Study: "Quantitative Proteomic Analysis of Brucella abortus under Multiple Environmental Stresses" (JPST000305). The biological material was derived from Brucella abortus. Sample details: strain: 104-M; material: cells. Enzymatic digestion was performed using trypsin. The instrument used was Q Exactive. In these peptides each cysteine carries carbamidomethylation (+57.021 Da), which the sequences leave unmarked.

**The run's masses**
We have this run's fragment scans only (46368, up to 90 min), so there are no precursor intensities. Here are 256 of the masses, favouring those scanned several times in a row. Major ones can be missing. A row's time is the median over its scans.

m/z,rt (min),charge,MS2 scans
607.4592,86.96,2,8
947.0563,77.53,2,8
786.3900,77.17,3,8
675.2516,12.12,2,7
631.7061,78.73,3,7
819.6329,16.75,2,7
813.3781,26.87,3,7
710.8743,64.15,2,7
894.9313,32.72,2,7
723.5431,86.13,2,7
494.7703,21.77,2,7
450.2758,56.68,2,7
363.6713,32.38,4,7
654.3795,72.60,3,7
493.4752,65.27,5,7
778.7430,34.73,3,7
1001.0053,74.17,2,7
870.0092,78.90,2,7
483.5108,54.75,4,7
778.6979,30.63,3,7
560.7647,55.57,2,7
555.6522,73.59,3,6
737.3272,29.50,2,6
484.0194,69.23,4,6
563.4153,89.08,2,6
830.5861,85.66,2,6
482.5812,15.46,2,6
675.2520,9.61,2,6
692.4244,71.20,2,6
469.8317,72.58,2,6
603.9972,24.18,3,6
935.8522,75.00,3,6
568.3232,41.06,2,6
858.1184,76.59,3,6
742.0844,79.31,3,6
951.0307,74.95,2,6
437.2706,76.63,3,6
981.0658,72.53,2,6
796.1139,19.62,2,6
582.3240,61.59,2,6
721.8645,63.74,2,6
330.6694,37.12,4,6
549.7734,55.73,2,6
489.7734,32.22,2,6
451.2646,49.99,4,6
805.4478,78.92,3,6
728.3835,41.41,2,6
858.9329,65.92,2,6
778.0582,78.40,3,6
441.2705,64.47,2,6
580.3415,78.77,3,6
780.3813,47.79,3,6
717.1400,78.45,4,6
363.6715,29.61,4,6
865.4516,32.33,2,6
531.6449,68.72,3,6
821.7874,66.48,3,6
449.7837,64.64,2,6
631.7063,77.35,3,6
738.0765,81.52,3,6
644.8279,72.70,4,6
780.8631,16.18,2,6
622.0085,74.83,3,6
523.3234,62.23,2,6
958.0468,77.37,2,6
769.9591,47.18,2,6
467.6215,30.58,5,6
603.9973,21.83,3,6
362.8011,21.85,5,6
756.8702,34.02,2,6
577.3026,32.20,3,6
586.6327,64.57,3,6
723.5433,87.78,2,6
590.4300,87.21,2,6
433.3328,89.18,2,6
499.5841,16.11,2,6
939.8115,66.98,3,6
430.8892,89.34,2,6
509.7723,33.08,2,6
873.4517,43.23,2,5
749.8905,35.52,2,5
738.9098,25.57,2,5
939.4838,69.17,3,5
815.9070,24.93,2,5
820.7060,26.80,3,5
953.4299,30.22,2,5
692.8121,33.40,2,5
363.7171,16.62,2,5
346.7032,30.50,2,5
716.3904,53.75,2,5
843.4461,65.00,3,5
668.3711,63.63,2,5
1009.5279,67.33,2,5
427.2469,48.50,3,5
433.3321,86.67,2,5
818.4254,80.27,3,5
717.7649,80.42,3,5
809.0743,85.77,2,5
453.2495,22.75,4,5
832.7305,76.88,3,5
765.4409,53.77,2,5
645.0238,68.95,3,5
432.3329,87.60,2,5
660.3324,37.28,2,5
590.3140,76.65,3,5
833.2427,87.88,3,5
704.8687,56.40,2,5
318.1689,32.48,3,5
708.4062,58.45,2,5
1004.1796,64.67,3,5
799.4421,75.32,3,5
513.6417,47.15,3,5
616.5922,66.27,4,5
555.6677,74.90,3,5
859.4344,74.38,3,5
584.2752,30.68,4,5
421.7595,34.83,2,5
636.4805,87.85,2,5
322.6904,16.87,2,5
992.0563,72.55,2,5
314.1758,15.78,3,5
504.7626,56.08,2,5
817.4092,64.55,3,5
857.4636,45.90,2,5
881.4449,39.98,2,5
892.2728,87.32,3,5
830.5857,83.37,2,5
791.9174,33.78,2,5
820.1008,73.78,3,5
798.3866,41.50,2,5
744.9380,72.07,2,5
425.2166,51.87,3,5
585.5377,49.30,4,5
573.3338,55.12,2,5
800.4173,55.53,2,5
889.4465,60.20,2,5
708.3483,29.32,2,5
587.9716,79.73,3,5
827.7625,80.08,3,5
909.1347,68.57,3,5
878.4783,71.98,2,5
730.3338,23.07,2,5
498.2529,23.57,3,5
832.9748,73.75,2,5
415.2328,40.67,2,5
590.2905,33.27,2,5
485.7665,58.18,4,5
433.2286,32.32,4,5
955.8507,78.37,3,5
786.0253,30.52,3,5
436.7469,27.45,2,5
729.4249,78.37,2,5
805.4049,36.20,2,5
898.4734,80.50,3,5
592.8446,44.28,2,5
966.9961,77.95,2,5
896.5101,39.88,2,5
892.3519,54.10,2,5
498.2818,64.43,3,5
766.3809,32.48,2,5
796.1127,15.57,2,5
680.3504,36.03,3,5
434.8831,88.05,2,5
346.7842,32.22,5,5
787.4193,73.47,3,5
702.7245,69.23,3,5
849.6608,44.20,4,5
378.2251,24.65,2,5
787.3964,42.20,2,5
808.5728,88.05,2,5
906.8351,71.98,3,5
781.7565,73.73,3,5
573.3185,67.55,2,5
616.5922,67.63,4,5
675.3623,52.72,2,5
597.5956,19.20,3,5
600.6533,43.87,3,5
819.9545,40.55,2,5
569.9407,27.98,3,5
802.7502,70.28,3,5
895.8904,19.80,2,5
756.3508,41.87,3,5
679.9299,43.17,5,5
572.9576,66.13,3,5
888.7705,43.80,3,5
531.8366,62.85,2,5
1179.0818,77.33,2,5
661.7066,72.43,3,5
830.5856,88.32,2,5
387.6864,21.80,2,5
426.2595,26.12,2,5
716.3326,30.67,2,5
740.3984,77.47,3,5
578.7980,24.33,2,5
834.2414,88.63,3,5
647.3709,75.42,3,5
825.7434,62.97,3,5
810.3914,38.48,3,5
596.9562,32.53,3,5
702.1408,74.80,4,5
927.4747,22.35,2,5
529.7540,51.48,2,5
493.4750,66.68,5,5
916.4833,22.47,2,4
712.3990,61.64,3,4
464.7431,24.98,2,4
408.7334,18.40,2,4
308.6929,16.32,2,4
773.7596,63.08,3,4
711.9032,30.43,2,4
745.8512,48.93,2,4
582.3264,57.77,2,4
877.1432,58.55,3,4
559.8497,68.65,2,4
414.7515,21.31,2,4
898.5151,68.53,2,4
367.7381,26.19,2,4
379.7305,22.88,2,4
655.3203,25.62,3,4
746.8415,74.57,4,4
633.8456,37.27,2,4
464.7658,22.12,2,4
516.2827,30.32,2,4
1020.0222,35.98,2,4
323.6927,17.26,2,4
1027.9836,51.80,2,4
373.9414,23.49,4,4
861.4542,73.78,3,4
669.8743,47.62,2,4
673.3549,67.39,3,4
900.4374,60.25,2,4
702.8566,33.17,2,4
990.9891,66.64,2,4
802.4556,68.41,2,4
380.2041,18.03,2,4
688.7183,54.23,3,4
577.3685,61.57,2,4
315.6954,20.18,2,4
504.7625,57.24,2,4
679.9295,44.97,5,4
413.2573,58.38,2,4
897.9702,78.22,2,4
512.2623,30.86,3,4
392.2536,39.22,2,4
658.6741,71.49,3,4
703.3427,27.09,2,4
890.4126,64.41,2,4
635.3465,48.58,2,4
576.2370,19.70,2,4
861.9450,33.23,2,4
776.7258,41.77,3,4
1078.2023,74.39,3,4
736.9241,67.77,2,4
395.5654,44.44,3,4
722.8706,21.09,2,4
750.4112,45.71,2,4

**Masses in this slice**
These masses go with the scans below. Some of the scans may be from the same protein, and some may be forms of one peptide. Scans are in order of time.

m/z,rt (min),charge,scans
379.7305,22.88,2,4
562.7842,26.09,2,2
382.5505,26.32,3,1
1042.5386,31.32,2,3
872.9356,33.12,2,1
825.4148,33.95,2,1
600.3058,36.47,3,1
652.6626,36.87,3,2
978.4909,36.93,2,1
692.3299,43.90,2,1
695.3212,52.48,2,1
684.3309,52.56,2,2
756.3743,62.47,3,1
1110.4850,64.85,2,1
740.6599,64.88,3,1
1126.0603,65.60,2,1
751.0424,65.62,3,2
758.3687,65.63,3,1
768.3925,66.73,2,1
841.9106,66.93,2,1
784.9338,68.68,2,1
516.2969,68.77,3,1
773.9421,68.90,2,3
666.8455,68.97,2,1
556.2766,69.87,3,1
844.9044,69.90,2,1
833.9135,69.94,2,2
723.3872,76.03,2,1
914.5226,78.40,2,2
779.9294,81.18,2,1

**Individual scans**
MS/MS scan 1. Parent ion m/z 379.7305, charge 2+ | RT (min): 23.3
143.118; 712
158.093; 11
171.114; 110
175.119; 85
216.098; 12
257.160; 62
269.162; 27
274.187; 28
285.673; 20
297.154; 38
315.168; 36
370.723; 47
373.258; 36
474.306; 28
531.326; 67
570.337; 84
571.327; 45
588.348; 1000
Top candidate: GIGGTVVR [confident]
From: DUF1269 domain-containing protein (BruAb2_0845, Q577E7)
What each peak is: 143.118 = a(2); 158.093 = y(1)-NH3; 171.114 = b(2); 175.119 = y(1); 216.098 = internal GGT; 257.160 = y(2)-NH3; 274.187 = y(2); 285.673 = y(6)-H2O 2+; 315.168 = internal GGTV; 370.723 = p-H2O 2+; 373.258 = y(3); 474.306 = y(4); 531.326 = y(5); 570.337 = y(6)-H2O; 571.327 = y(6)-NH3; 588.348 = y(6)

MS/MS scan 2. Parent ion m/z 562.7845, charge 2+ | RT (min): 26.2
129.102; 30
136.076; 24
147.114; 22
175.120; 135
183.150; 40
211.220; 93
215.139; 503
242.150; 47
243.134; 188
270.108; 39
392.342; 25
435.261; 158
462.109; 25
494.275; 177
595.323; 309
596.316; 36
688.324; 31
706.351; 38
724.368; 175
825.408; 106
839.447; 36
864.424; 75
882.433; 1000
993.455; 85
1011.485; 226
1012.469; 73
Top candidate: LEGTETGYVR [confident]
From: Uncharacterized protein (BruAb1_0339, Q57F45)
What each peak is: 136.076 = immonium Y; 175.120 = y(1); 215.139 = a(2); 243.134 = b(2); 494.275 = y(4); 595.323 = y(5); 688.324 = b(7); 706.351 = y(6)-H2O; 724.368 = y(6); 825.408 = y(7); 864.424 = y(8)-H2O; 882.433 = y(8); 993.455 = y(9)-H2O; 1011.485 = y(9)

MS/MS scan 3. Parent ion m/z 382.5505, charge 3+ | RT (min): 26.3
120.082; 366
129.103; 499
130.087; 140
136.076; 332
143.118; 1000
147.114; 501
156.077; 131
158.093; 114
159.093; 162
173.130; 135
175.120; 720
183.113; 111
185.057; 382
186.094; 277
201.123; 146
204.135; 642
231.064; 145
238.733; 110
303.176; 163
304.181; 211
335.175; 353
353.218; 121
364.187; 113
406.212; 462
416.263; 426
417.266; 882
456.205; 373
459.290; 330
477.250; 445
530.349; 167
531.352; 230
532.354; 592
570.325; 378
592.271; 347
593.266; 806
Top candidate: KLEAQVAAMGK [confident]
From: Uncharacterized protein (BruAb1_0339, Q57F45)
What each peak is: 129.103 = y(1)-H2O; 130.087 = y(1)-NH3; 147.114 = y(1); 204.135 = y(2); 335.175 = y(3); 353.218 = b(3)-H2O; 406.212 = y(4); 477.250 = y(5); 570.325 = b(5)

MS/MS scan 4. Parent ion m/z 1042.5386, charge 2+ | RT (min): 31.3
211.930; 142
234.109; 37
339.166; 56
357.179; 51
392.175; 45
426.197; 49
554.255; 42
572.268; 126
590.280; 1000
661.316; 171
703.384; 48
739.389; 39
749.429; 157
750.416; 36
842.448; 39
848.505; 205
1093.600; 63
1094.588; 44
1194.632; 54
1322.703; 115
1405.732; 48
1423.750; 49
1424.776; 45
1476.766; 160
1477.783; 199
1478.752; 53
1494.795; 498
Top candidate: KAIAEHVVSSATQTAPTGTSGA [probable]
From: DUF1269 domain-containing protein (BruAb2_0845, Q577E7)
What each peak is: 234.109 = y(3); 357.179 = internal PTGT; 392.175 = y(5); 572.268 = y(7)-H2O; 590.280 = y(7); 661.316 = y(8); 703.384 = b(14)-H2O 2+; 739.389 = b(15)-NH3 2+; 749.429 = b(7); 848.505 = b(8); 1093.600 = b(11); 1194.632 = b(12); 1322.703 = b(13); 1405.732 = b(14)-H2O; 1423.750 = b(14); 1476.766 = b(15)-H2O; 1477.783 = b(15)-NH3; 1494.795 = b(15)

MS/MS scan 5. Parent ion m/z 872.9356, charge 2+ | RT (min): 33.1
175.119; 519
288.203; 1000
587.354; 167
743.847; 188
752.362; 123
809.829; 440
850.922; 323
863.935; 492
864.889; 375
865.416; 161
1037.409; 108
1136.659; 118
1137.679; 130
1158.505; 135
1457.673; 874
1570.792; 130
Top candidate: no confident match

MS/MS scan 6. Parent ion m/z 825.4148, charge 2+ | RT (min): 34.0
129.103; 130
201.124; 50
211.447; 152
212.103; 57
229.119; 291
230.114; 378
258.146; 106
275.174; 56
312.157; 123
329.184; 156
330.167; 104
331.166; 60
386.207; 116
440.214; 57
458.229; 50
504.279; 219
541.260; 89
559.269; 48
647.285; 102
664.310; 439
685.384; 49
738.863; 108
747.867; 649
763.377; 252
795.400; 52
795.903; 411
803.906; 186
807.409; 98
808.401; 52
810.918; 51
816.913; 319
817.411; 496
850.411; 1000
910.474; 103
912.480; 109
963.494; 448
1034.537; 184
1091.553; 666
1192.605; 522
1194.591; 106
Top candidate: LDTQTGAISVCTQQK [confident]
From: Uncharacterized protein (BruAb1_0339, Q57F45)
What each peak is: 129.103 = y(1)-H2O; 201.124 = a(2); 212.103 = internal TQ-H2O; 229.119 = b(2); 230.114 = internal TQ; 258.146 = y(2)-NH3; 275.174 = y(2); 312.157 = b(3)-H2O; 329.184 = internal GAIS; 330.167 = b(3); 386.207 = y(3)-NH3; 440.214 = b(4)-H2O; 458.229 = b(4); 504.279 = y(4); 541.260 = b(5)-H2O; 559.269 = b(5); 647.285 = y(5)-NH3; 664.310 = y(5); 763.377 = y(6); 850.411 = y(7); 963.494 = y(8); 1034.537 = y(9); 1091.553 = y(10); 1192.605 = y(11)

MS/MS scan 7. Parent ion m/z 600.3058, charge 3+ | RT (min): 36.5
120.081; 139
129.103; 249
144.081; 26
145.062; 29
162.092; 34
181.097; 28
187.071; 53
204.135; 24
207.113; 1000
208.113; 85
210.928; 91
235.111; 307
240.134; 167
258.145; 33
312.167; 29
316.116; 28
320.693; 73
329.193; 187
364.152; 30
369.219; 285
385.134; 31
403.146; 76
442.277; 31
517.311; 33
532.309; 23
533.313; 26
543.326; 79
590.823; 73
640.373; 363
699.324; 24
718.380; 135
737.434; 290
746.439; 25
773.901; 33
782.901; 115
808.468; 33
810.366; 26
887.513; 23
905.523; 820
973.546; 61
Top candidate: SFESGEEKPAPPTIPGR [confident]
From: Uncharacterized protein (BruAb1_0339, Q57F45)
What each peak is: 120.081 = immonium F; 145.062 = internal SG; 187.071 = internal GE; 207.113 = a(2); 235.111 = b(2); 240.134 = internal EK-H2O; 258.145 = internal EK; 312.167 = y(3)-NH3; 316.116 = internal GEE; 320.693 = y(6) 2+; 329.193 = y(3); 364.152 = b(3); 369.219 = y(7) 2+; 403.146 = internal ESGE; 442.277 = y(4); 517.311 = y(10) 2+; 543.326 = y(5); 640.373 = y(6); 718.380 = y(14) 2+; 737.434 = y(7); 773.901 = y(15)-H2O 2+; 782.901 = y(15) 2+; 808.468 = y(8); 887.513 = y(9)-H2O; 905.523 = y(9)

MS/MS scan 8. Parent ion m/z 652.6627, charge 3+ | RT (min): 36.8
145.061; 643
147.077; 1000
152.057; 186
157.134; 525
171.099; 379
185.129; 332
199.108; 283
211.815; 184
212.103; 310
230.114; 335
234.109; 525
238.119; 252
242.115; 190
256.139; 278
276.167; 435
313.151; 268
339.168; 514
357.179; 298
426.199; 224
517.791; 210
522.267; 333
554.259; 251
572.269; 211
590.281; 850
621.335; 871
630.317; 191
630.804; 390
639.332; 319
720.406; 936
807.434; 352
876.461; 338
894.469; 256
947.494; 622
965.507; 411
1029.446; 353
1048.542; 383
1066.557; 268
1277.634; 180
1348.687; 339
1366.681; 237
Relative to scan 4, this peptide measures about 128.10 Da lighter. Recurring here: scan 4's y(3) and y(7). Shifted by that mass: that scan's b(7) to 621.335 (b(6) here), b(8) to 720.406 (b(7) here), b(11) to 965.507 (b(10) here), b(12) to 1066.557 (b(11) here).
Top candidate: AIAEHVVSSATQTAPTGTSGA [confident]
From: DUF1269 domain-containing protein (BruAb2_0845, Q577E7)
What each peak is: 145.061 = internal SG; 147.077 = y(2); 157.134 = a(2); 185.129 = b(2); 199.108 = internal PT; 212.103 = internal TQ-H2O; 230.114 = internal TQ; 234.109 = y(3); 357.179 = internal PTGT; 522.267 = b(5); 572.269 = y(7)-H2O; 590.281 = y(7); 621.335 = b(6); 639.332 = b(13)-H2O 2+; 720.406 = b(7); 807.434 = b(8); 876.461 = b(9)-H2O; 894.469 = b(9); 947.494 = b(10)-H2O; 965.507 = b(10); 1048.542 = b(11)-H2O; 1066.557 = b(11); 1348.687 = b(14)-H2O

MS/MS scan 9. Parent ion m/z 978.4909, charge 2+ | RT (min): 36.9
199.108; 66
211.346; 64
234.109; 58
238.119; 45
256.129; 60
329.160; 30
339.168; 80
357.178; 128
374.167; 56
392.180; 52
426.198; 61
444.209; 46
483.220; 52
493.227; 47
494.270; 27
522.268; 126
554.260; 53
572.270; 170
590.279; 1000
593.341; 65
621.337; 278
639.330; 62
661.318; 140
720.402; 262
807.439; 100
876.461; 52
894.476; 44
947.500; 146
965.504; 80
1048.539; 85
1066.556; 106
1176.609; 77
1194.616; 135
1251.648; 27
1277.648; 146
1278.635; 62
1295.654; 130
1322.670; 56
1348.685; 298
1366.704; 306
The same neutral mass as scan 8, in a different charge state and at about the same time. The peaks in common include scan 8's b(6), b(7), b(8), b(9), b(10), b(11), y(3) and y(7).
Top candidate: AIAEHVVSSATQTAPTGTSGA [confident]
From: DUF1269 domain-containing protein (BruAb2_0845, Q577E7)
What each peak is: 199.108 = internal PT; 234.109 = y(3); 238.119 = internal PTG-H2O; 256.129 = internal PTG; 357.178 = internal PTGT; 374.167 = y(5)-H2O; 392.180 = y(5); 444.209 = internal PTGTS; 493.227 = y(6); 522.268 = b(5); 572.270 = y(7)-H2O; 590.279 = y(7); 593.341 = a(6); 621.337 = b(6); 639.330 = b(13)-H2O 2+; 661.318 = y(8); 720.402 = b(7); 807.439 = b(8); 876.461 = b(9)-H2O; 894.476 = b(9); 947.500 = b(10)-H2O; 965.504 = b(10); 1048.539 = b(11)-H2O; 1066.556 = b(11); 1176.609 = b(12)-H2O; 1194.616 = b(12); 1277.648 = b(13)-H2O; 1278.635 = b(13)-NH3; 1295.654 = b(13); 1348.685 = b(14)-H2O; 1366.704 = b(14)

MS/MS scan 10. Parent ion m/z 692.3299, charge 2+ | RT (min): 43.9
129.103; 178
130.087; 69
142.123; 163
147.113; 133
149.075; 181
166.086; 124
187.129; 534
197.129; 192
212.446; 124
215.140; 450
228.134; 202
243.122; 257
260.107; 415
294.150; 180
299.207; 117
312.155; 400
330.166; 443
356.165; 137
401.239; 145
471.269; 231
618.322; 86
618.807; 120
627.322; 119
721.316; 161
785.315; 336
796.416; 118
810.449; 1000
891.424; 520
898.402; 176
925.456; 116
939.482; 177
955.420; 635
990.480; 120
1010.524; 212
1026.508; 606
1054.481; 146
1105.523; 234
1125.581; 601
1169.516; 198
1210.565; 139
Top candidate: LTDVGIDDNFM(+15.99)K [confident]
From: DUF1269 domain-containing protein (BruAb2_0845, Q577E7)
What each peak is: 129.103 = y(1)-H2O; 130.087 = y(1)-NH3; 147.113 = y(1); 197.129 = b(2)-H2O; 215.140 = b(2); 294.150 = y(2); 312.155 = b(3)-H2O; 330.166 = b(3); 721.316 = y(6)-CH4SO; 785.315 = y(6); 891.424 = y(8)-CH4SO; 898.402 = y(7); 955.420 = y(8); 1054.481 = y(9); 1105.523 = y(10)-CH4SO; 1169.516 = y(10)

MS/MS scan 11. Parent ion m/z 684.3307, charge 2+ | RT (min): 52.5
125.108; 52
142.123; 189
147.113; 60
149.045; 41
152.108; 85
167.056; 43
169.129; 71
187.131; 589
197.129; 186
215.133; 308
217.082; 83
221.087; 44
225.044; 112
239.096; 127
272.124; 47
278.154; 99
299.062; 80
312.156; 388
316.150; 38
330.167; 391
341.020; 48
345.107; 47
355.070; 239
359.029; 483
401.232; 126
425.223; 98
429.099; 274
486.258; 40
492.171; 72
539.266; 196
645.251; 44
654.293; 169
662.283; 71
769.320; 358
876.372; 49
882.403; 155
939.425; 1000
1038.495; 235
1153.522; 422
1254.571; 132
Against scan 10, this peptide measures about 16.00 Da lighter. Shared peaks include that scan's b(3) and y(1). Moved by the same mass: that scan's y(2) to 278.154, y(6) to 769.320, y(7) to 882.403, y(8) to 939.425, y(9) to 1038.495.
Top candidate: LTDVGIDDNFMK [confident]
From: DUF1269 domain-containing protein (BruAb2_0845, Q577E7)
What each peak is: 147.113 = y(1); 197.129 = b(2)-H2O; 217.082 = internal TD; 272.124 = internal DVG; 278.154 = y(2); 312.156 = b(3)-H2O; 316.150 = internal TDV; 330.167 = b(3); 345.107 = internal DDN; 425.223 = y(3); 486.258 = b(5); 492.171 = internal DDNF; 539.266 = y(4); 654.293 = y(5); 769.320 = y(6); 882.403 = y(7); 939.425 = y(8); 1038.495 = y(9); 1153.522 = y(10); 1254.571 = y(11)

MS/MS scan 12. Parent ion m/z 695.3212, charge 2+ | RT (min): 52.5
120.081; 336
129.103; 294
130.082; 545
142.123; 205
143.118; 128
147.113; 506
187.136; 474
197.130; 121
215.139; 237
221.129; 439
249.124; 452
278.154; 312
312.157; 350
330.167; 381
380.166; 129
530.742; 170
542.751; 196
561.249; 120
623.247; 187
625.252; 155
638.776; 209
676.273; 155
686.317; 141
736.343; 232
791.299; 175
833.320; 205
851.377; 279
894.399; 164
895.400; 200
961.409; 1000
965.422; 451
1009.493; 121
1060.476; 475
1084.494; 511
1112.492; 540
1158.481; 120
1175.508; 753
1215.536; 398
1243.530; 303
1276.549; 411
Compared with scan 11, this peptide measures about 21.98 Da heavier. The peaks in common include scan 11's b(3), y(1) and y(2). Shifted by that mass: scan 11's y(6) to 791.299, y(8) to 961.409, y(9) to 1060.476, y(10) to 1175.508, y(11) to 1276.549.
Top candidate: LTDVGIDDNFMK and a sodium ion in place of a proton (+21.982 Da), position not fixed by the fragments [probable]
From: DUF1269 domain-containing protein (BruAb2_0845, Q577E7)
What each peak is: 120.081 = immonium F; 129.103 = y(1)-H2O; 147.113 = y(1); 197.130 = b(2)-H2O; 215.139 = b(2); 278.154 = y(2); 312.157 = b(3)-H2O; 330.167 = b(3); 530.742 = y(9) 2+; 638.776 = y(11) 2+; 686.317 = p-H2O 2+; 736.343 = b(7); 791.299 = y(6); 851.377 = b(8); 961.409 = y(8); 965.422 = b(9); 1060.476 = y(9); 1084.494 = a(10); 1112.492 = b(10); 1158.481 = y(10)-NH3; 1175.508 = y(10); 1215.536 = a(11); 1243.530 = b(11); 1276.549 = y(11)

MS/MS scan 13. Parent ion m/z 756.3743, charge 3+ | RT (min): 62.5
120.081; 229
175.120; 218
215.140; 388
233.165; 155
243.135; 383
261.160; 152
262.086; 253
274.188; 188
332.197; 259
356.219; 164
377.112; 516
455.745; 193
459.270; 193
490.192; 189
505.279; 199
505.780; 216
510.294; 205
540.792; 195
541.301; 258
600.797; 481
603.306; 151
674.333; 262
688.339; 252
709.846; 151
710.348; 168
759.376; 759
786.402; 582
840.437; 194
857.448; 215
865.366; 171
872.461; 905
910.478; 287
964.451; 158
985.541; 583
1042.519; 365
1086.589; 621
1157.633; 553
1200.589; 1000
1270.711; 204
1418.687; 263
Top candidate: M(+15.99)NDLVFIAFPDEQKAEEVR [confident]
From: DUF1269 domain-containing protein (BruAb2_0845, Q577E7)
What each peak is: 120.081 = immonium F; 175.120 = y(1); 262.086 = b(2); 274.188 = y(2); 332.197 = internal FIA; 377.112 = b(3); 490.192 = b(4); 600.797 = y(10) 2+; 603.306 = y(5); 674.333 = y(11) 2+; 709.846 = y(12) 2+; 710.348 = y(12) 2+ M+1; 1200.589 = y(10); 1418.687 = y(12)
Likely interfering peptide: EIIATLLANDAVNR, 2+, precursor 756.92. Ions: 243.135 = b(2); 356.219 = b(3); 459.270 = y(4); 688.339 = y(6); 759.376 = y(7); 872.461 = y(8); 985.541 = y(9); 1086.589 = y(10); 1157.633 = y(11); 1270.711 = y(12)

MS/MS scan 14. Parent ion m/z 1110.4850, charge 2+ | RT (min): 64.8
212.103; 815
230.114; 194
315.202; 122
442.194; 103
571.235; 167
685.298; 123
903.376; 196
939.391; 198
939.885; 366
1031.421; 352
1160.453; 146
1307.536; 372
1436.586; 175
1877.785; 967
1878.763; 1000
Top candidate: ASALPSEQEFEQSMSYMER [probable]
From: Uncharacterized protein (BruAb1_0339, Q57F45)
What each peak is: 212.103 = b(3)-H2O; 230.114 = b(3); 442.194 = internal PSEQ; 571.235 = internal PSEQE; 685.298 = y(5); 903.376 = y(7); 939.391 = y(15) 2+; 939.885 = y(15) 2+ M+1; 1031.421 = y(8); 1160.453 = y(9); 1307.536 = y(10); 1436.586 = y(11); 1877.785 = y(15)

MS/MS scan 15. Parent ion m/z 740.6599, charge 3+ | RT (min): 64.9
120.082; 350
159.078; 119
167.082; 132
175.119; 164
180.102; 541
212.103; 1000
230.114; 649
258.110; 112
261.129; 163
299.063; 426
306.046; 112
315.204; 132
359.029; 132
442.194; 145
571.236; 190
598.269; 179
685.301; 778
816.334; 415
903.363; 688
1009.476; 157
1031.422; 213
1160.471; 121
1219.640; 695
The same neutral mass as scan 14, at another charge and at about the same time. Recurring here: that scan's b(3), y(5), y(7), y(8) and y(9).
Top candidate: ASALPSEQEFEQSMSYMER [confident]
From: Uncharacterized protein (BruAb1_0339, Q57F45)
What each peak is: 120.082 = immonium F; 159.078 = b(2); 175.119 = y(1); 212.103 = b(3)-H2O; 230.114 = b(3); 258.110 = internal EQ; 442.194 = internal PSEQ; 571.236 = internal PSEQE; 598.269 = y(4); 685.301 = y(5); 816.334 = y(6); 903.363 = y(7); 1031.422 = y(8); 1160.471 = y(9)

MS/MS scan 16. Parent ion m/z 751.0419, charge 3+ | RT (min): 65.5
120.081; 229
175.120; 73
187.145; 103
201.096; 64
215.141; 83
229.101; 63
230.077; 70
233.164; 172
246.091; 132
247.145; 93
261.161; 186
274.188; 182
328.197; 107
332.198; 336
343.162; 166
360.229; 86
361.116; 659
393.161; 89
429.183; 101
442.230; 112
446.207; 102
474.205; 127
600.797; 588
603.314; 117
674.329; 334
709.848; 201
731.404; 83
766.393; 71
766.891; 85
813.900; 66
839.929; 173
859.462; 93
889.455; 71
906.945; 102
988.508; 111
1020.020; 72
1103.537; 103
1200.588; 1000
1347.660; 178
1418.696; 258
Relative to scan 13, this peptide measures about 16.00 Da lighter. Shared peaks include that scan's y(1), y(2), y(5), y(10), y(10) 2+, y(11) 2+, y(12) and y(12) 2+. Moved by the same mass: that scan's b(2) to 246.091, b(3) to 361.116, b(4) to 474.205.
Top candidate: MNDLVFIAFPDEQKAEEVR [confident]
From: DUF1269 domain-containing protein (BruAb2_0845, Q577E7)
What each peak is: 120.081 = immonium F; 175.120 = y(1); 230.077 = internal ND; 233.164 = internal FI-CO; 246.091 = b(2); 247.145 = internal VF; 261.161 = internal FI; 274.188 = y(2); 328.197 = internal QKA; 332.198 = internal FIA; 343.162 = internal NDL; 360.229 = internal LVF; 361.116 = b(3); 442.230 = internal NDLV; 446.207 = a(4); 474.205 = b(4); 600.797 = y(10) 2+; 603.314 = y(5); 674.329 = y(11) 2+; 709.848 = y(12) 2+; 731.404 = y(6); 766.393 = y(13) 2+; 766.891 = y(13) 2+ M+1; 839.929 = y(14) 2+; 859.462 = y(7); 889.455 = y(15) 2+; 988.508 = y(8); 1103.537 = y(9); 1200.588 = y(10); 1347.660 = y(11); 1418.696 = y(12)

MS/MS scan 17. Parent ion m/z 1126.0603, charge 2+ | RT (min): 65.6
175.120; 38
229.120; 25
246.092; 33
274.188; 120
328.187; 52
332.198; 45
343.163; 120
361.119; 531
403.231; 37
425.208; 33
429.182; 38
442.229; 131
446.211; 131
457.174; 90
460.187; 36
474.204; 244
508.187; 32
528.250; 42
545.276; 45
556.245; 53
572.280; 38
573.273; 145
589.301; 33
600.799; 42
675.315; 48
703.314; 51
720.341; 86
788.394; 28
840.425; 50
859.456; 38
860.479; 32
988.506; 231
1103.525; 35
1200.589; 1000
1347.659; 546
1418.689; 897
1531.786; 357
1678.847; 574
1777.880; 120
Same neutral mass as scan 16, in a different charge state and at about the same time. Shared peaks include scan 16's y(1), y(2), y(8), y(9), y(10), y(10) 2+, y(11) and y(12).
Top candidate: MNDLVFIAFPDEQKAEEVR [confident]
From: DUF1269 domain-containing protein (BruAb2_0845, Q577E7)
What each peak is: 175.120 = y(1); 229.120 = internal DL; 246.092 = b(2); 274.188 = y(2); 328.187 = internal DLV; 332.198 = internal FIA; 343.163 = internal NDL; 361.119 = b(3); 403.231 = y(3); 442.229 = internal NDLV; 446.211 = a(4); 457.174 = b(4)-NH3; 474.204 = b(4); 545.276 = a(5); 556.245 = b(5)-NH3; 573.273 = b(5); 600.799 = y(10) 2+; 703.314 = b(6)-NH3; 720.341 = b(6); 988.506 = y(8); 1103.525 = y(9); 1200.589 = y(10); 1347.659 = y(11); 1418.689 = y(12); 1531.786 = y(13); 1678.847 = y(14)

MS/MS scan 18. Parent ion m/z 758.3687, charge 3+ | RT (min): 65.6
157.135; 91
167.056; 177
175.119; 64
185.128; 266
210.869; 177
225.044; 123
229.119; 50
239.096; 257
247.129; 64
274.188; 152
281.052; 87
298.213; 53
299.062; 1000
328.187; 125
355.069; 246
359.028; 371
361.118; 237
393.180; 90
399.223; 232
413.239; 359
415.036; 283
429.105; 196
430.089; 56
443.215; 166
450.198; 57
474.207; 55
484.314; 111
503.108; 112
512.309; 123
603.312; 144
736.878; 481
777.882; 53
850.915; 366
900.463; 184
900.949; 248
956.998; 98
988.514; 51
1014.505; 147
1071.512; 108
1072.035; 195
Compared with scan 17, this peptide measures about 21.98 Da heavier. The peaks in common include scan 17's b(3), b(4), y(1), y(2) and y(8).
Top candidate: MNDLVFIAFPDEQKAEEVR with a sodium ion in place of a proton (+21.982 Da); the site is not settled [probable]
From: DUF1269 domain-containing protein (BruAb2_0845, Q577E7)
What each peak is: 175.119 = y(1); 274.188 = y(2); 328.187 = internal DLV; 361.118 = b(3); 474.207 = b(4); 603.312 = y(5); 850.915 = y(14) 2+; 900.463 = y(15) 2+; 956.998 = y(16) 2+; 988.514 = y(8); 1014.505 = y(17) 2+; 1071.512 = y(18) 2+

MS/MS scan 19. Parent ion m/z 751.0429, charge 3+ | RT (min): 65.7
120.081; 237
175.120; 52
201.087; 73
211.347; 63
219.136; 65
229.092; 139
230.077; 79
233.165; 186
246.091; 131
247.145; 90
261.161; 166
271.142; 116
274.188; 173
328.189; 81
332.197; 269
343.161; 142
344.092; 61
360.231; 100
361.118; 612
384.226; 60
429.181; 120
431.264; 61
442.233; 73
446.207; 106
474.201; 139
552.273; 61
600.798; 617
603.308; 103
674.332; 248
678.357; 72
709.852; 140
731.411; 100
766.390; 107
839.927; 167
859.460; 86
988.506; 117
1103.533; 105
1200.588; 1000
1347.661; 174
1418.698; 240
Same neutral mass as scan 17, at another charge and at about the same time. Recurring here: scan 17's y(1), y(2), y(8), y(9), y(10), y(10) 2+, y(11) and y(12).
Top candidate: MNDLVFIAFPDEQKAEEVR [confident]
From: DUF1269 domain-containing protein (BruAb2_0845, Q577E7)
What each peak is: 120.081 = immonium F; 175.120 = y(1); 201.087 = internal AE; 230.077 = internal ND; 233.165 = internal FI-CO; 246.091 = b(2); 247.145 = internal VF; 261.161 = internal FI; 274.188 = y(2); 328.189 = internal DLV; 332.197 = internal FIA; 343.161 = internal NDL; 344.092 = b(3)-NH3; 360.231 = internal LVF; 361.118 = b(3); 431.264 = internal VFIA; 442.233 = internal NDLV; 446.207 = a(4); 474.201 = b(4); 552.273 = y(9) 2+; 600.798 = y(10) 2+; 603.308 = y(5); 674.332 = y(11) 2+; 709.852 = y(12) 2+; 731.411 = y(6); 766.390 = y(13) 2+; 839.927 = y(14) 2+; 859.460 = y(7); 988.506 = y(8); 1103.533 = y(9); 1200.588 = y(10); 1347.661 = y(11); 1418.698 = y(12)

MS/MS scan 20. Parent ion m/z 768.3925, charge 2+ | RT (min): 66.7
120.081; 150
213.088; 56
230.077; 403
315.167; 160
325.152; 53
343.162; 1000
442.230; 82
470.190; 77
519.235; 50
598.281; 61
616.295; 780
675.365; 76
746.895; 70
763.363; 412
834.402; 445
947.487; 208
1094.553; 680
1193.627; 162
Top candidate: NDLVFIAFPDEQK [confident]
From: DUF1269 domain-containing protein (BruAb2_0845, Q577E7)
What each peak is: 120.081 = immonium F; 213.088 = internal PD; 230.077 = b(2); 315.167 = a(3); 325.152 = b(3)-H2O; 343.162 = b(3); 442.230 = b(4); 470.190 = internal PDEQ; 598.281 = y(5)-H2O; 616.295 = y(5); 763.363 = y(6); 834.402 = y(7); 947.487 = y(8); 1094.553 = y(9); 1193.627 = y(10)

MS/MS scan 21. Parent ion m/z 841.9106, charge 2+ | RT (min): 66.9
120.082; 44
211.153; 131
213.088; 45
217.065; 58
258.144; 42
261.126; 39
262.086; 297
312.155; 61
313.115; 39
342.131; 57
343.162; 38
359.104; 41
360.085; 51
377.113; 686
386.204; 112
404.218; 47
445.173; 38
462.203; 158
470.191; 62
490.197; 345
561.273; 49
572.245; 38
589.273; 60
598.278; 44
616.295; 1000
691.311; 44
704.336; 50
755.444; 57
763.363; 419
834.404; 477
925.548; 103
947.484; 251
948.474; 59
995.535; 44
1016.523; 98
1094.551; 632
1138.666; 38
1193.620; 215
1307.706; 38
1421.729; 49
Relative to scan 13, the neutral mass is about 584.29 Da lighter. Shared peaks include scan 13's b(2), b(3) and b(4). Shifted by that mass: scan 13's y(10) to 616.295 (y(5) here), y(12) to 834.404 (y(7) here).
Top candidate: M(+15.99)NDLVFIAFPDEQK [confident]
From: DUF1269 domain-containing protein (BruAb2_0845, Q577E7)
What each peak is: 120.082 = immonium F; 213.088 = internal PD; 258.144 = y(2)-NH3; 262.086 = b(2); 313.115 = b(3)-CH4SO; 342.131 = internal PDE; 343.162 = internal NDL; 359.104 = b(3)-H2O; 360.085 = b(3)-NH3; 377.113 = b(3); 386.204 = y(3)-H2O; 404.218 = y(3); 462.203 = a(4); 470.191 = internal PDEQ; 490.197 = b(4); 561.273 = a(5); 572.245 = b(5)-NH3; 589.273 = b(5); 598.278 = y(5)-H2O; 616.295 = y(5); 763.363 = y(6); 834.404 = y(7); 947.484 = y(8); 1094.551 = y(9); 1193.620 = y(10); 1421.729 = y(12)

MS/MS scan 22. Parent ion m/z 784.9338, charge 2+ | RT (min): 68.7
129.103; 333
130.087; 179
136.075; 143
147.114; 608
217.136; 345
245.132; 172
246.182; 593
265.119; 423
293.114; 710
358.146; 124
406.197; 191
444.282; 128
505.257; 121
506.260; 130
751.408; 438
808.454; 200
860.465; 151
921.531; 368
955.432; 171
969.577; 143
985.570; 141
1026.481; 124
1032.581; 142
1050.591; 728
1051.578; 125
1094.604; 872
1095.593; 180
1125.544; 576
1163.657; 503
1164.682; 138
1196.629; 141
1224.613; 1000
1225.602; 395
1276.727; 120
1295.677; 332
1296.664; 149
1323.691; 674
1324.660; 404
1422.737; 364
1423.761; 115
Top candidate: EYLIELGDAVVVVK + a sodium ion in place of a proton (+21.982 Da) (site open) [probable]
From: DUF1269 domain-containing protein (BruAb2_0845, Q577E7)
What each peak is: 129.103 = y(1)-H2O; 130.087 = y(1)-NH3; 136.075 = immonium Y; 147.114 = y(1); 246.182 = y(2); 265.119 = a(2); 293.114 = b(2); 406.197 = b(3); 808.454 = y(8); 921.531 = y(9); 955.432 = b(8); 1026.481 = b(9); 1032.581 = y(10)-H2O; 1050.591 = y(10); 1125.544 = b(10); 1163.657 = y(11); 1224.613 = b(11); 1276.727 = y(12); 1295.677 = a(12); 1323.691 = b(12); 1422.737 = b(13)

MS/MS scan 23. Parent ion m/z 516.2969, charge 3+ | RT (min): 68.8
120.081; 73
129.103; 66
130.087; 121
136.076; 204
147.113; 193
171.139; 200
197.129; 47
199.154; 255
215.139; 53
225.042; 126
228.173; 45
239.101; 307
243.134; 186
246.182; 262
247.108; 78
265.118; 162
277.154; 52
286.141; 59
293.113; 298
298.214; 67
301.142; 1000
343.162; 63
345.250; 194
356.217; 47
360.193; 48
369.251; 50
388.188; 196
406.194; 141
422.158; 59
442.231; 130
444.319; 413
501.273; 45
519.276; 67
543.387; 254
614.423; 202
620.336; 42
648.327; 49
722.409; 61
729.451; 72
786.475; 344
Relative to scan 22, the neutral mass is about 21.98 Da lighter. Shared peaks include scan 22's b(2), b(3), y(1) and y(2). Shifted by that mass: that scan's y(8) to 786.475.
Top candidate: EYLIELGDAVVVVK [confident]
From: DUF1269 domain-containing protein (BruAb2_0845, Q577E7)
What each peak is: 129.103 = y(1)-H2O; 130.087 = y(1)-NH3; 136.076 = immonium Y; 147.113 = y(1); 215.139 = internal IE-CO; 228.173 = y(2)-H2O; 243.134 = internal IE; 246.182 = y(2); 265.118 = a(2); 277.154 = internal YL; 286.141 = internal LGD; 293.113 = b(2); 298.214 = internal VVV; 343.162 = internal GDAV; 345.250 = y(3); 356.217 = internal LIE; 369.251 = internal AVVV; 388.188 = b(3)-H2O; 406.194 = b(3); 444.319 = y(4); 501.273 = b(4)-H2O; 519.276 = b(4); 543.387 = y(5); 614.423 = y(6); 648.327 = b(5); 729.451 = y(7); 786.475 = y(8)

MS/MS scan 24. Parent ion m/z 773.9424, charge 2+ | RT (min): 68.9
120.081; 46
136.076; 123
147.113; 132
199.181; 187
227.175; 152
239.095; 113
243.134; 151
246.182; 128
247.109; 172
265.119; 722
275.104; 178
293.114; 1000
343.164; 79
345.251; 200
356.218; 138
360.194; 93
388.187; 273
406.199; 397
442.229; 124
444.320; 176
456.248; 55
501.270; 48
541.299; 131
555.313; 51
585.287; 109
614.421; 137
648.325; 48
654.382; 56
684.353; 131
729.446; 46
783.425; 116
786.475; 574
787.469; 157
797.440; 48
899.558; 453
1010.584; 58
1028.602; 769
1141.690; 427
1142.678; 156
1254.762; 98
Same neutral mass as scan 23, at another charge and at about the same time. Recurring here: that scan's b(5), y(1), y(2), y(3), y(4), y(6), y(7) and y(8).
Top candidate: EYLIELGDAVVVVK [confident]
From: DUF1269 domain-containing protein (BruAb2_0845, Q577E7)
What each peak is: 136.076 = immonium Y; 147.113 = y(1); 199.181 = internal LI-CO; 227.175 = internal LI; 243.134 = internal IE; 246.182 = y(2); 265.119 = a(2); 275.104 = b(2)-H2O; 293.114 = b(2); 343.164 = internal GDAV; 345.251 = y(3); 356.218 = internal LIE; 388.187 = b(3)-H2O; 406.199 = b(3); 444.320 = y(4); 501.270 = b(4)-H2O; 614.421 = y(6); 648.325 = b(5); 729.446 = y(7); 786.475 = y(8); 899.558 = y(9); 1010.584 = y(10)-H2O; 1028.602 = y(10); 1141.690 = y(11); 1254.762 = y(12)

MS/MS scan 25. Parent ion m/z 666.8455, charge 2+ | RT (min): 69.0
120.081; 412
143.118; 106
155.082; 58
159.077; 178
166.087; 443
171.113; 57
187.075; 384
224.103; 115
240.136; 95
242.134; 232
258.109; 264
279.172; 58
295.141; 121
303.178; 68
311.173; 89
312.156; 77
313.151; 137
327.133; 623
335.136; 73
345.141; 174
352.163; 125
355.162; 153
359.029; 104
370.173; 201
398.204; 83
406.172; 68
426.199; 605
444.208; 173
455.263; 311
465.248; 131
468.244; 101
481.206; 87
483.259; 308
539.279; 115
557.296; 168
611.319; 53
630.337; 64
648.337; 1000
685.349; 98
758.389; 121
Top candidate: DAASVLQPGSAGLF [confident]
From: DUF1269 domain-containing protein (BruAb2_0845, Q577E7)
What each peak is: 120.081 = immonium F; 143.118 = internal GL-CO; 155.082 = internal PG; 159.077 = a(2); 166.087 = y(1); 171.113 = internal GL; 187.075 = b(2); 258.109 = b(3); 279.172 = y(2); 313.151 = internal PGSA; 327.133 = b(4)-H2O; 345.141 = b(4); 370.173 = internal QPGS; 426.199 = b(5)-H2O; 444.208 = b(5); 483.259 = internal PGSAGL; 539.279 = b(6)-H2O; 557.296 = b(6); 648.337 = y(7); 685.349 = b(7); 758.389 = y(8)-H2O

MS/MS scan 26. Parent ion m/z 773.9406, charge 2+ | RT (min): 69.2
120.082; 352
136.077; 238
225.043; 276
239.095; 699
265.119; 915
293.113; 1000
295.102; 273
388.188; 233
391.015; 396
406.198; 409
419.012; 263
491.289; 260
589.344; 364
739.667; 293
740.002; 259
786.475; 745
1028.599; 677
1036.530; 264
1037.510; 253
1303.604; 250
The same neutral mass as scan 23, in a different charge state and at about the same time. Recurring here: that scan's b(2), b(3) and y(8).
Top candidate: EYLIELGDAVVVVK [probable]
From: DUF1269 domain-containing protein (BruAb2_0845, Q577E7)
What each peak is: 136.077 = immonium Y; 265.119 = a(2); 293.113 = b(2); 388.188 = b(3)-H2O; 406.198 = b(3); 786.475 = y(8); 1028.599 = y(10)

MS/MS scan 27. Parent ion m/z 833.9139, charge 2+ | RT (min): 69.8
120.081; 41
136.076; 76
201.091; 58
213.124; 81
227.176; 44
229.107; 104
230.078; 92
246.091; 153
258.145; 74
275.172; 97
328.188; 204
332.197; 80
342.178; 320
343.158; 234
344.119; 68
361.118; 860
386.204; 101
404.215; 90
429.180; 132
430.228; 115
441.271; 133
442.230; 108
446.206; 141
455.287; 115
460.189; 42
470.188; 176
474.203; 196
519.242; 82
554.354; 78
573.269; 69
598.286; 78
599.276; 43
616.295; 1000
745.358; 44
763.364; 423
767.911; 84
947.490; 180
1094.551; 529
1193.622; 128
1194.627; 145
Against scan 21, the neutral mass is about 15.99 Da lighter. Recurring here: that scan's y(3), y(5), y(6), y(8), y(9) and y(10). Shifted by that mass: that scan's b(2) to 246.091, b(3) to 361.118, b(4) to 474.203, b(5) to 573.269.
Top candidate: MNDLVFIAFPDEQK [confident]
From: DUF1269 domain-containing protein (BruAb2_0845, Q577E7)
What each peak is: 120.081 = immonium F; 230.078 = internal ND; 246.091 = b(2); 258.145 = y(2)-NH3; 275.172 = y(2); 328.188 = internal DLV; 332.197 = internal FIA; 361.118 = b(3); 386.204 = y(3)-H2O; 404.215 = y(3); 442.230 = internal NDLV; 446.206 = a(4); 470.188 = internal PDEQ; 474.203 = b(4); 519.242 = y(4); 573.269 = b(5); 598.286 = y(5)-H2O; 616.295 = y(5); 745.358 = y(6)-H2O; 763.364 = y(6); 947.490 = y(8); 1094.551 = y(9); 1193.622 = y(10); 1194.627 = y(10) M+1

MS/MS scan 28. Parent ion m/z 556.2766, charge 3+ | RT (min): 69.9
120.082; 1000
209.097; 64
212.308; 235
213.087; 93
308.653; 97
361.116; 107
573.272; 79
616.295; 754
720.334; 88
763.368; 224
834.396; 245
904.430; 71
Same neutral mass as scan 27, at another charge and at about the same time. The peaks in common include that scan's b(3), b(5), y(5) and y(6).
Top candidate: MNDLVFIAFPDEQK [probable]
From: DUF1269 domain-containing protein (BruAb2_0845, Q577E7)
What each peak is: 120.082 = immonium F; 213.087 = internal PD; 308.653 = y(5) 2+; 361.116 = b(3); 573.272 = b(5); 616.295 = y(5); 720.334 = b(6); 763.368 = y(6); 834.396 = y(7)

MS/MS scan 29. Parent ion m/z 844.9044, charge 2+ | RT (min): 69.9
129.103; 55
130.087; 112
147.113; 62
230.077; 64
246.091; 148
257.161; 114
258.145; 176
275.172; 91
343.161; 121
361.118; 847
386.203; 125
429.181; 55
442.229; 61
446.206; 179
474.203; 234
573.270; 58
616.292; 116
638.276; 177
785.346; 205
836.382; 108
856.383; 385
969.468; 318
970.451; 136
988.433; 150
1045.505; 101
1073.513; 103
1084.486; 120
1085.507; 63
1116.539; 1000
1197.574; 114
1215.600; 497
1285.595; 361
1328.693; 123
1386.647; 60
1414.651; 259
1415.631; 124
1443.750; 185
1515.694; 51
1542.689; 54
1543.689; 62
Relative to scan 27, this peptide measures about 21.98 Da heavier. Recurring here: scan 27's b(2), b(3), b(4), b(5) and y(2). Shifted by that mass: scan 27's y(5) to 638.276, y(6) to 785.346, y(8) to 969.468, y(9) to 1116.539, y(10) to 1215.600.
Top candidate: MNDLVFIAFPDEQK with a sodium ion in place of a proton (+21.982 Da); the site is not settled [probable]
From: DUF1269 domain-containing protein (BruAb2_0845, Q577E7)
What each peak is: 129.103 = y(1)-H2O; 130.087 = y(1)-NH3; 147.113 = y(1); 230.077 = internal ND; 246.091 = b(2); 257.161 = y(2)-H2O; 258.145 = y(2)-NH3; 275.172 = y(2); 343.161 = internal NDL; 361.118 = b(3); 386.203 = y(3)-H2O; 442.229 = internal NDLV; 446.206 = a(4); 474.203 = b(4); 573.270 = b(5); 638.276 = y(5); 785.346 = y(6); 836.382 = p-NH3 2+; 856.383 = y(7); 969.468 = y(8); 1116.539 = y(9); 1215.600 = y(10); 1285.595 = b(11); 1328.693 = y(11); 1386.647 = a(12); 1414.651 = b(12); 1542.689 = b(13); 1543.689 = b(13) M+1

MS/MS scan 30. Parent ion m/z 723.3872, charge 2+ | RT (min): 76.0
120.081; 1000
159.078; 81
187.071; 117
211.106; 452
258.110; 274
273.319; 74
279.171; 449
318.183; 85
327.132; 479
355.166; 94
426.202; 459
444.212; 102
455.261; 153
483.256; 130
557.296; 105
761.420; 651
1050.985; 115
Against scan 25, the neutral mass is about 113.08 Da heavier. The peaks in common include scan 25's b(2), b(3), b(5) and b(6). Moved by the same mass: that scan's y(1) to 279.171 (y(2) here), y(7) to 761.420 (y(8) here).
Top candidate: DAASVLQPGSAGLFL [probable]
From: DUF1269 domain-containing protein (BruAb2_0845, Q577E7)
What each peak is: 120.081 = immonium F; 159.078 = a(2); 187.071 = b(2); 258.110 = b(3); 279.171 = y(2); 318.183 = internal GLF; 327.132 = b(4)-H2O; 426.202 = b(5)-H2O; 444.212 = b(5); 483.256 = internal PGSAGL; 557.296 = b(6); 761.420 = y(8)

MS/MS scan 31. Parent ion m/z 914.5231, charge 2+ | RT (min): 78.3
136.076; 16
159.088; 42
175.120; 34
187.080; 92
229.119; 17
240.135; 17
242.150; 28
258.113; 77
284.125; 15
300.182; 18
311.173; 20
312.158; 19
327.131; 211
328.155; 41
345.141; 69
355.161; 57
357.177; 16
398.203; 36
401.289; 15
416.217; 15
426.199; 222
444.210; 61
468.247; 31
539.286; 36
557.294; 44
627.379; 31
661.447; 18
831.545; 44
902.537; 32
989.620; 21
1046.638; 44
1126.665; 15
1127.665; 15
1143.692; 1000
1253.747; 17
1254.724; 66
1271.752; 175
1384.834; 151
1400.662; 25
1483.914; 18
Against scan 30, this peptide measures about 382.27 Da heavier. Recurring here: that scan's b(3), b(5) and b(6). Moved by the same mass: that scan's y(2) to 661.447 (y(5) here), y(8) to 1143.692 (y(11) here).
Top candidate: DAASVLQPGSAGLFLLIR [confident]
From: DUF1269 domain-containing protein (BruAb2_0845, Q577E7)
What each peak is: 175.120 = y(1); 242.150 = internal LQ; 258.113 = b(3); 327.131 = b(4)-H2O; 345.141 = b(4); 401.289 = y(3); 416.217 = a(5); 426.199 = b(5)-H2O; 444.210 = b(5); 539.286 = b(6)-H2O; 557.294 = b(6); 627.379 = y(12)-H2O 2+; 661.447 = y(5); 831.545 = y(7); 989.620 = y(9); 1046.638 = y(10); 1126.665 = y(11)-NH3; 1127.665 = y(11)-NH3 M+1; 1143.692 = y(11); 1253.747 = y(12)-H2O; 1254.724 = y(12)-NH3; 1271.752 = y(12); 1384.834 = y(13); 1483.914 = y(14)

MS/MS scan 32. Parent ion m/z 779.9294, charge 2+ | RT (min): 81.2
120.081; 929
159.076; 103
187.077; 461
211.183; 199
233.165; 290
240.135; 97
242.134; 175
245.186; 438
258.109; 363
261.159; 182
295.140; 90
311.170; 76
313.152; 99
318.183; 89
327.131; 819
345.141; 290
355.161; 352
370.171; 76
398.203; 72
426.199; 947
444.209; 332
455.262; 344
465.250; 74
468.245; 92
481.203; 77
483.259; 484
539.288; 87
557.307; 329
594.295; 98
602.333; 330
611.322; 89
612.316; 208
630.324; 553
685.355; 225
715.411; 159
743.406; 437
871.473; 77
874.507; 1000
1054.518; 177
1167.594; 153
Compared with scan 30, the neutral mass is about 113.08 Da heavier. Recurring here: scan 30's b(3) and b(5). Shifted by that mass: scan 30's y(8) to 874.507 (y(9) here).
Top candidate: DAASVLQPGSAGLFLL [probable]
From: DUF1269 domain-containing protein (BruAb2_0845, Q577E7)
What each peak is: 120.081 = immonium F; 159.076 = a(2); 233.165 = internal LF-CO; 245.186 = y(2); 258.109 = b(3); 261.159 = internal LF; 313.152 = internal PGSA; 318.183 = internal GLF; 327.131 = b(4)-H2O; 345.141 = b(4); 370.171 = internal QPGS; 426.199 = b(5)-H2O; 444.209 = b(5); 483.259 = internal PGSAGL; 539.288 = b(6)-H2O; 685.355 = b(7); 874.507 = y(9); 1054.518 = b(12); 1167.594 = b(13)

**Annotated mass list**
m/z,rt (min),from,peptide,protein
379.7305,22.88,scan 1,GIGGTVVR,DUF1269 domain-containing protein (Q577E7)
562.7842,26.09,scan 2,LEGTETGYVR,Uncharacterized protein (Q57F45)
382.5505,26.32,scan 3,KLEAQVAAMGK,Uncharacterized protein (Q57F45)
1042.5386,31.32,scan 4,KAIAEHVVSSATQTAPTGTSGA,DUF1269 domain-containing protein (Q577E7)
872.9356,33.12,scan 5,no label,-
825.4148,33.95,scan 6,LDTQTGAISVCTQQK,Uncharacterized protein (Q57F45)
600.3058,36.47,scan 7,SFESGEEKPAPPTIPGR,Uncharacterized protein (Q57F45)
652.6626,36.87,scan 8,AIAEHVVSSATQTAPTGTSGA,DUF1269 domain-containing protein (Q577E7)
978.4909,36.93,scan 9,AIAEHVVSSATQTAPTGTSGA,DUF1269 domain-containing protein (Q577E7)
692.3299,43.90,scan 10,LTDVGIDDNFM(+15.99)K,DUF1269 domain-containing protein (Q577E7)
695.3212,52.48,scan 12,LTDVGIDDNFMK with a sodium ion in place of a proton (+21.982 Da); the site is not settled,DUF1269 domain-containing protein (Q577E7)
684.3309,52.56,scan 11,LTDVGIDDNFMK,DUF1269 domain-containing protein (Q577E7)
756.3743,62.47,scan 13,M(+15.99)NDLVFIAFPDEQKAEEVR,DUF1269 domain-containing protein (Q577E7)
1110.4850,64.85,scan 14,ASALPSEQEFEQSMSYMER,Uncharacterized protein (Q57F45)
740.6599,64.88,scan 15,ASALPSEQEFEQSMSYMER,Uncharacterized protein (Q57F45)
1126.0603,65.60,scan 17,MNDLVFIAFPDEQKAEEVR,DUF1269 domain-containing protein (Q577E7)
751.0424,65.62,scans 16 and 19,MNDLVFIAFPDEQKAEEVR,DUF1269 domain-containing protein (Q577E7)
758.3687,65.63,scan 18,MNDLVFIAFPDEQKAEEVR with a sodium ion in place of a proton (+21.982 Da); the site is not settled,DUF1269 domain-containing protein (Q577E7)
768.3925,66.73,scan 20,NDLVFIAFPDEQK,DUF1269 domain-containing protein (Q577E7)
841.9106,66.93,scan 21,M(+15.99)NDLVFIAFPDEQK,DUF1269 domain-containing protein (Q577E7)
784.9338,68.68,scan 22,EYLIELGDAVVVVK + a sodium ion in place of a proton (+21.982 Da) (site open),DUF1269 domain-containing protein (Q577E7)
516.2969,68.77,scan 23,EYLIELGDAVVVVK,DUF1269 domain-containing protein (Q577E7)
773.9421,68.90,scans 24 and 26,EYLIELGDAVVVVK,DUF1269 domain-containing protein (Q577E7)
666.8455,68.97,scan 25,DAASVLQPGSAGLF,DUF1269 domain-containing protein (Q577E7)
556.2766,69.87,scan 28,MNDLVFIAFPDEQK,DUF1269 domain-containing protein (Q577E7)
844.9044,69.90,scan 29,MNDLVFIAFPDEQK with a sodium ion in place of a proton (+21.982 Da) (unlocalised),DUF1269 domain-containing protein (Q577E7)
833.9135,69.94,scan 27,MNDLVFIAFPDEQK,DUF1269 domain-containing protein (Q577E7)
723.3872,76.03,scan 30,DAASVLQPGSAGLFL,DUF1269 domain-containing protein (Q577E7)
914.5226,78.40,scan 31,DAASVLQPGSAGLFLLIR,DUF1269 domain-containing protein (Q577E7)
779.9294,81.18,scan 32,DAASVLQPGSAGLFLL,DUF1269 domain-containing protein (Q577E7)

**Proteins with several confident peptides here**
- Scans 1, 4, 8, 9, 10, 11, 12, 13, 16, 17, 18, 19, 20, 21, 22, 23, 24, 25, 26, 27, 28, 29, 30, 31 and 32: 12 peptides of DUF1269 domain-containing protein (BruAb2_0845, Q577E7). These scans cover residues 1-19, 28-41, 94-123, 136-143 and 156-177 of its 177 residues.
- Scans 2, 3, 6, 7, 14 and 15: 5 peptides of Uncharacterized protein (BruAb1_0339, Q57F45). These scans cover residues 37-61, 89-99, 105-123 and 134-150 of its 151 residues.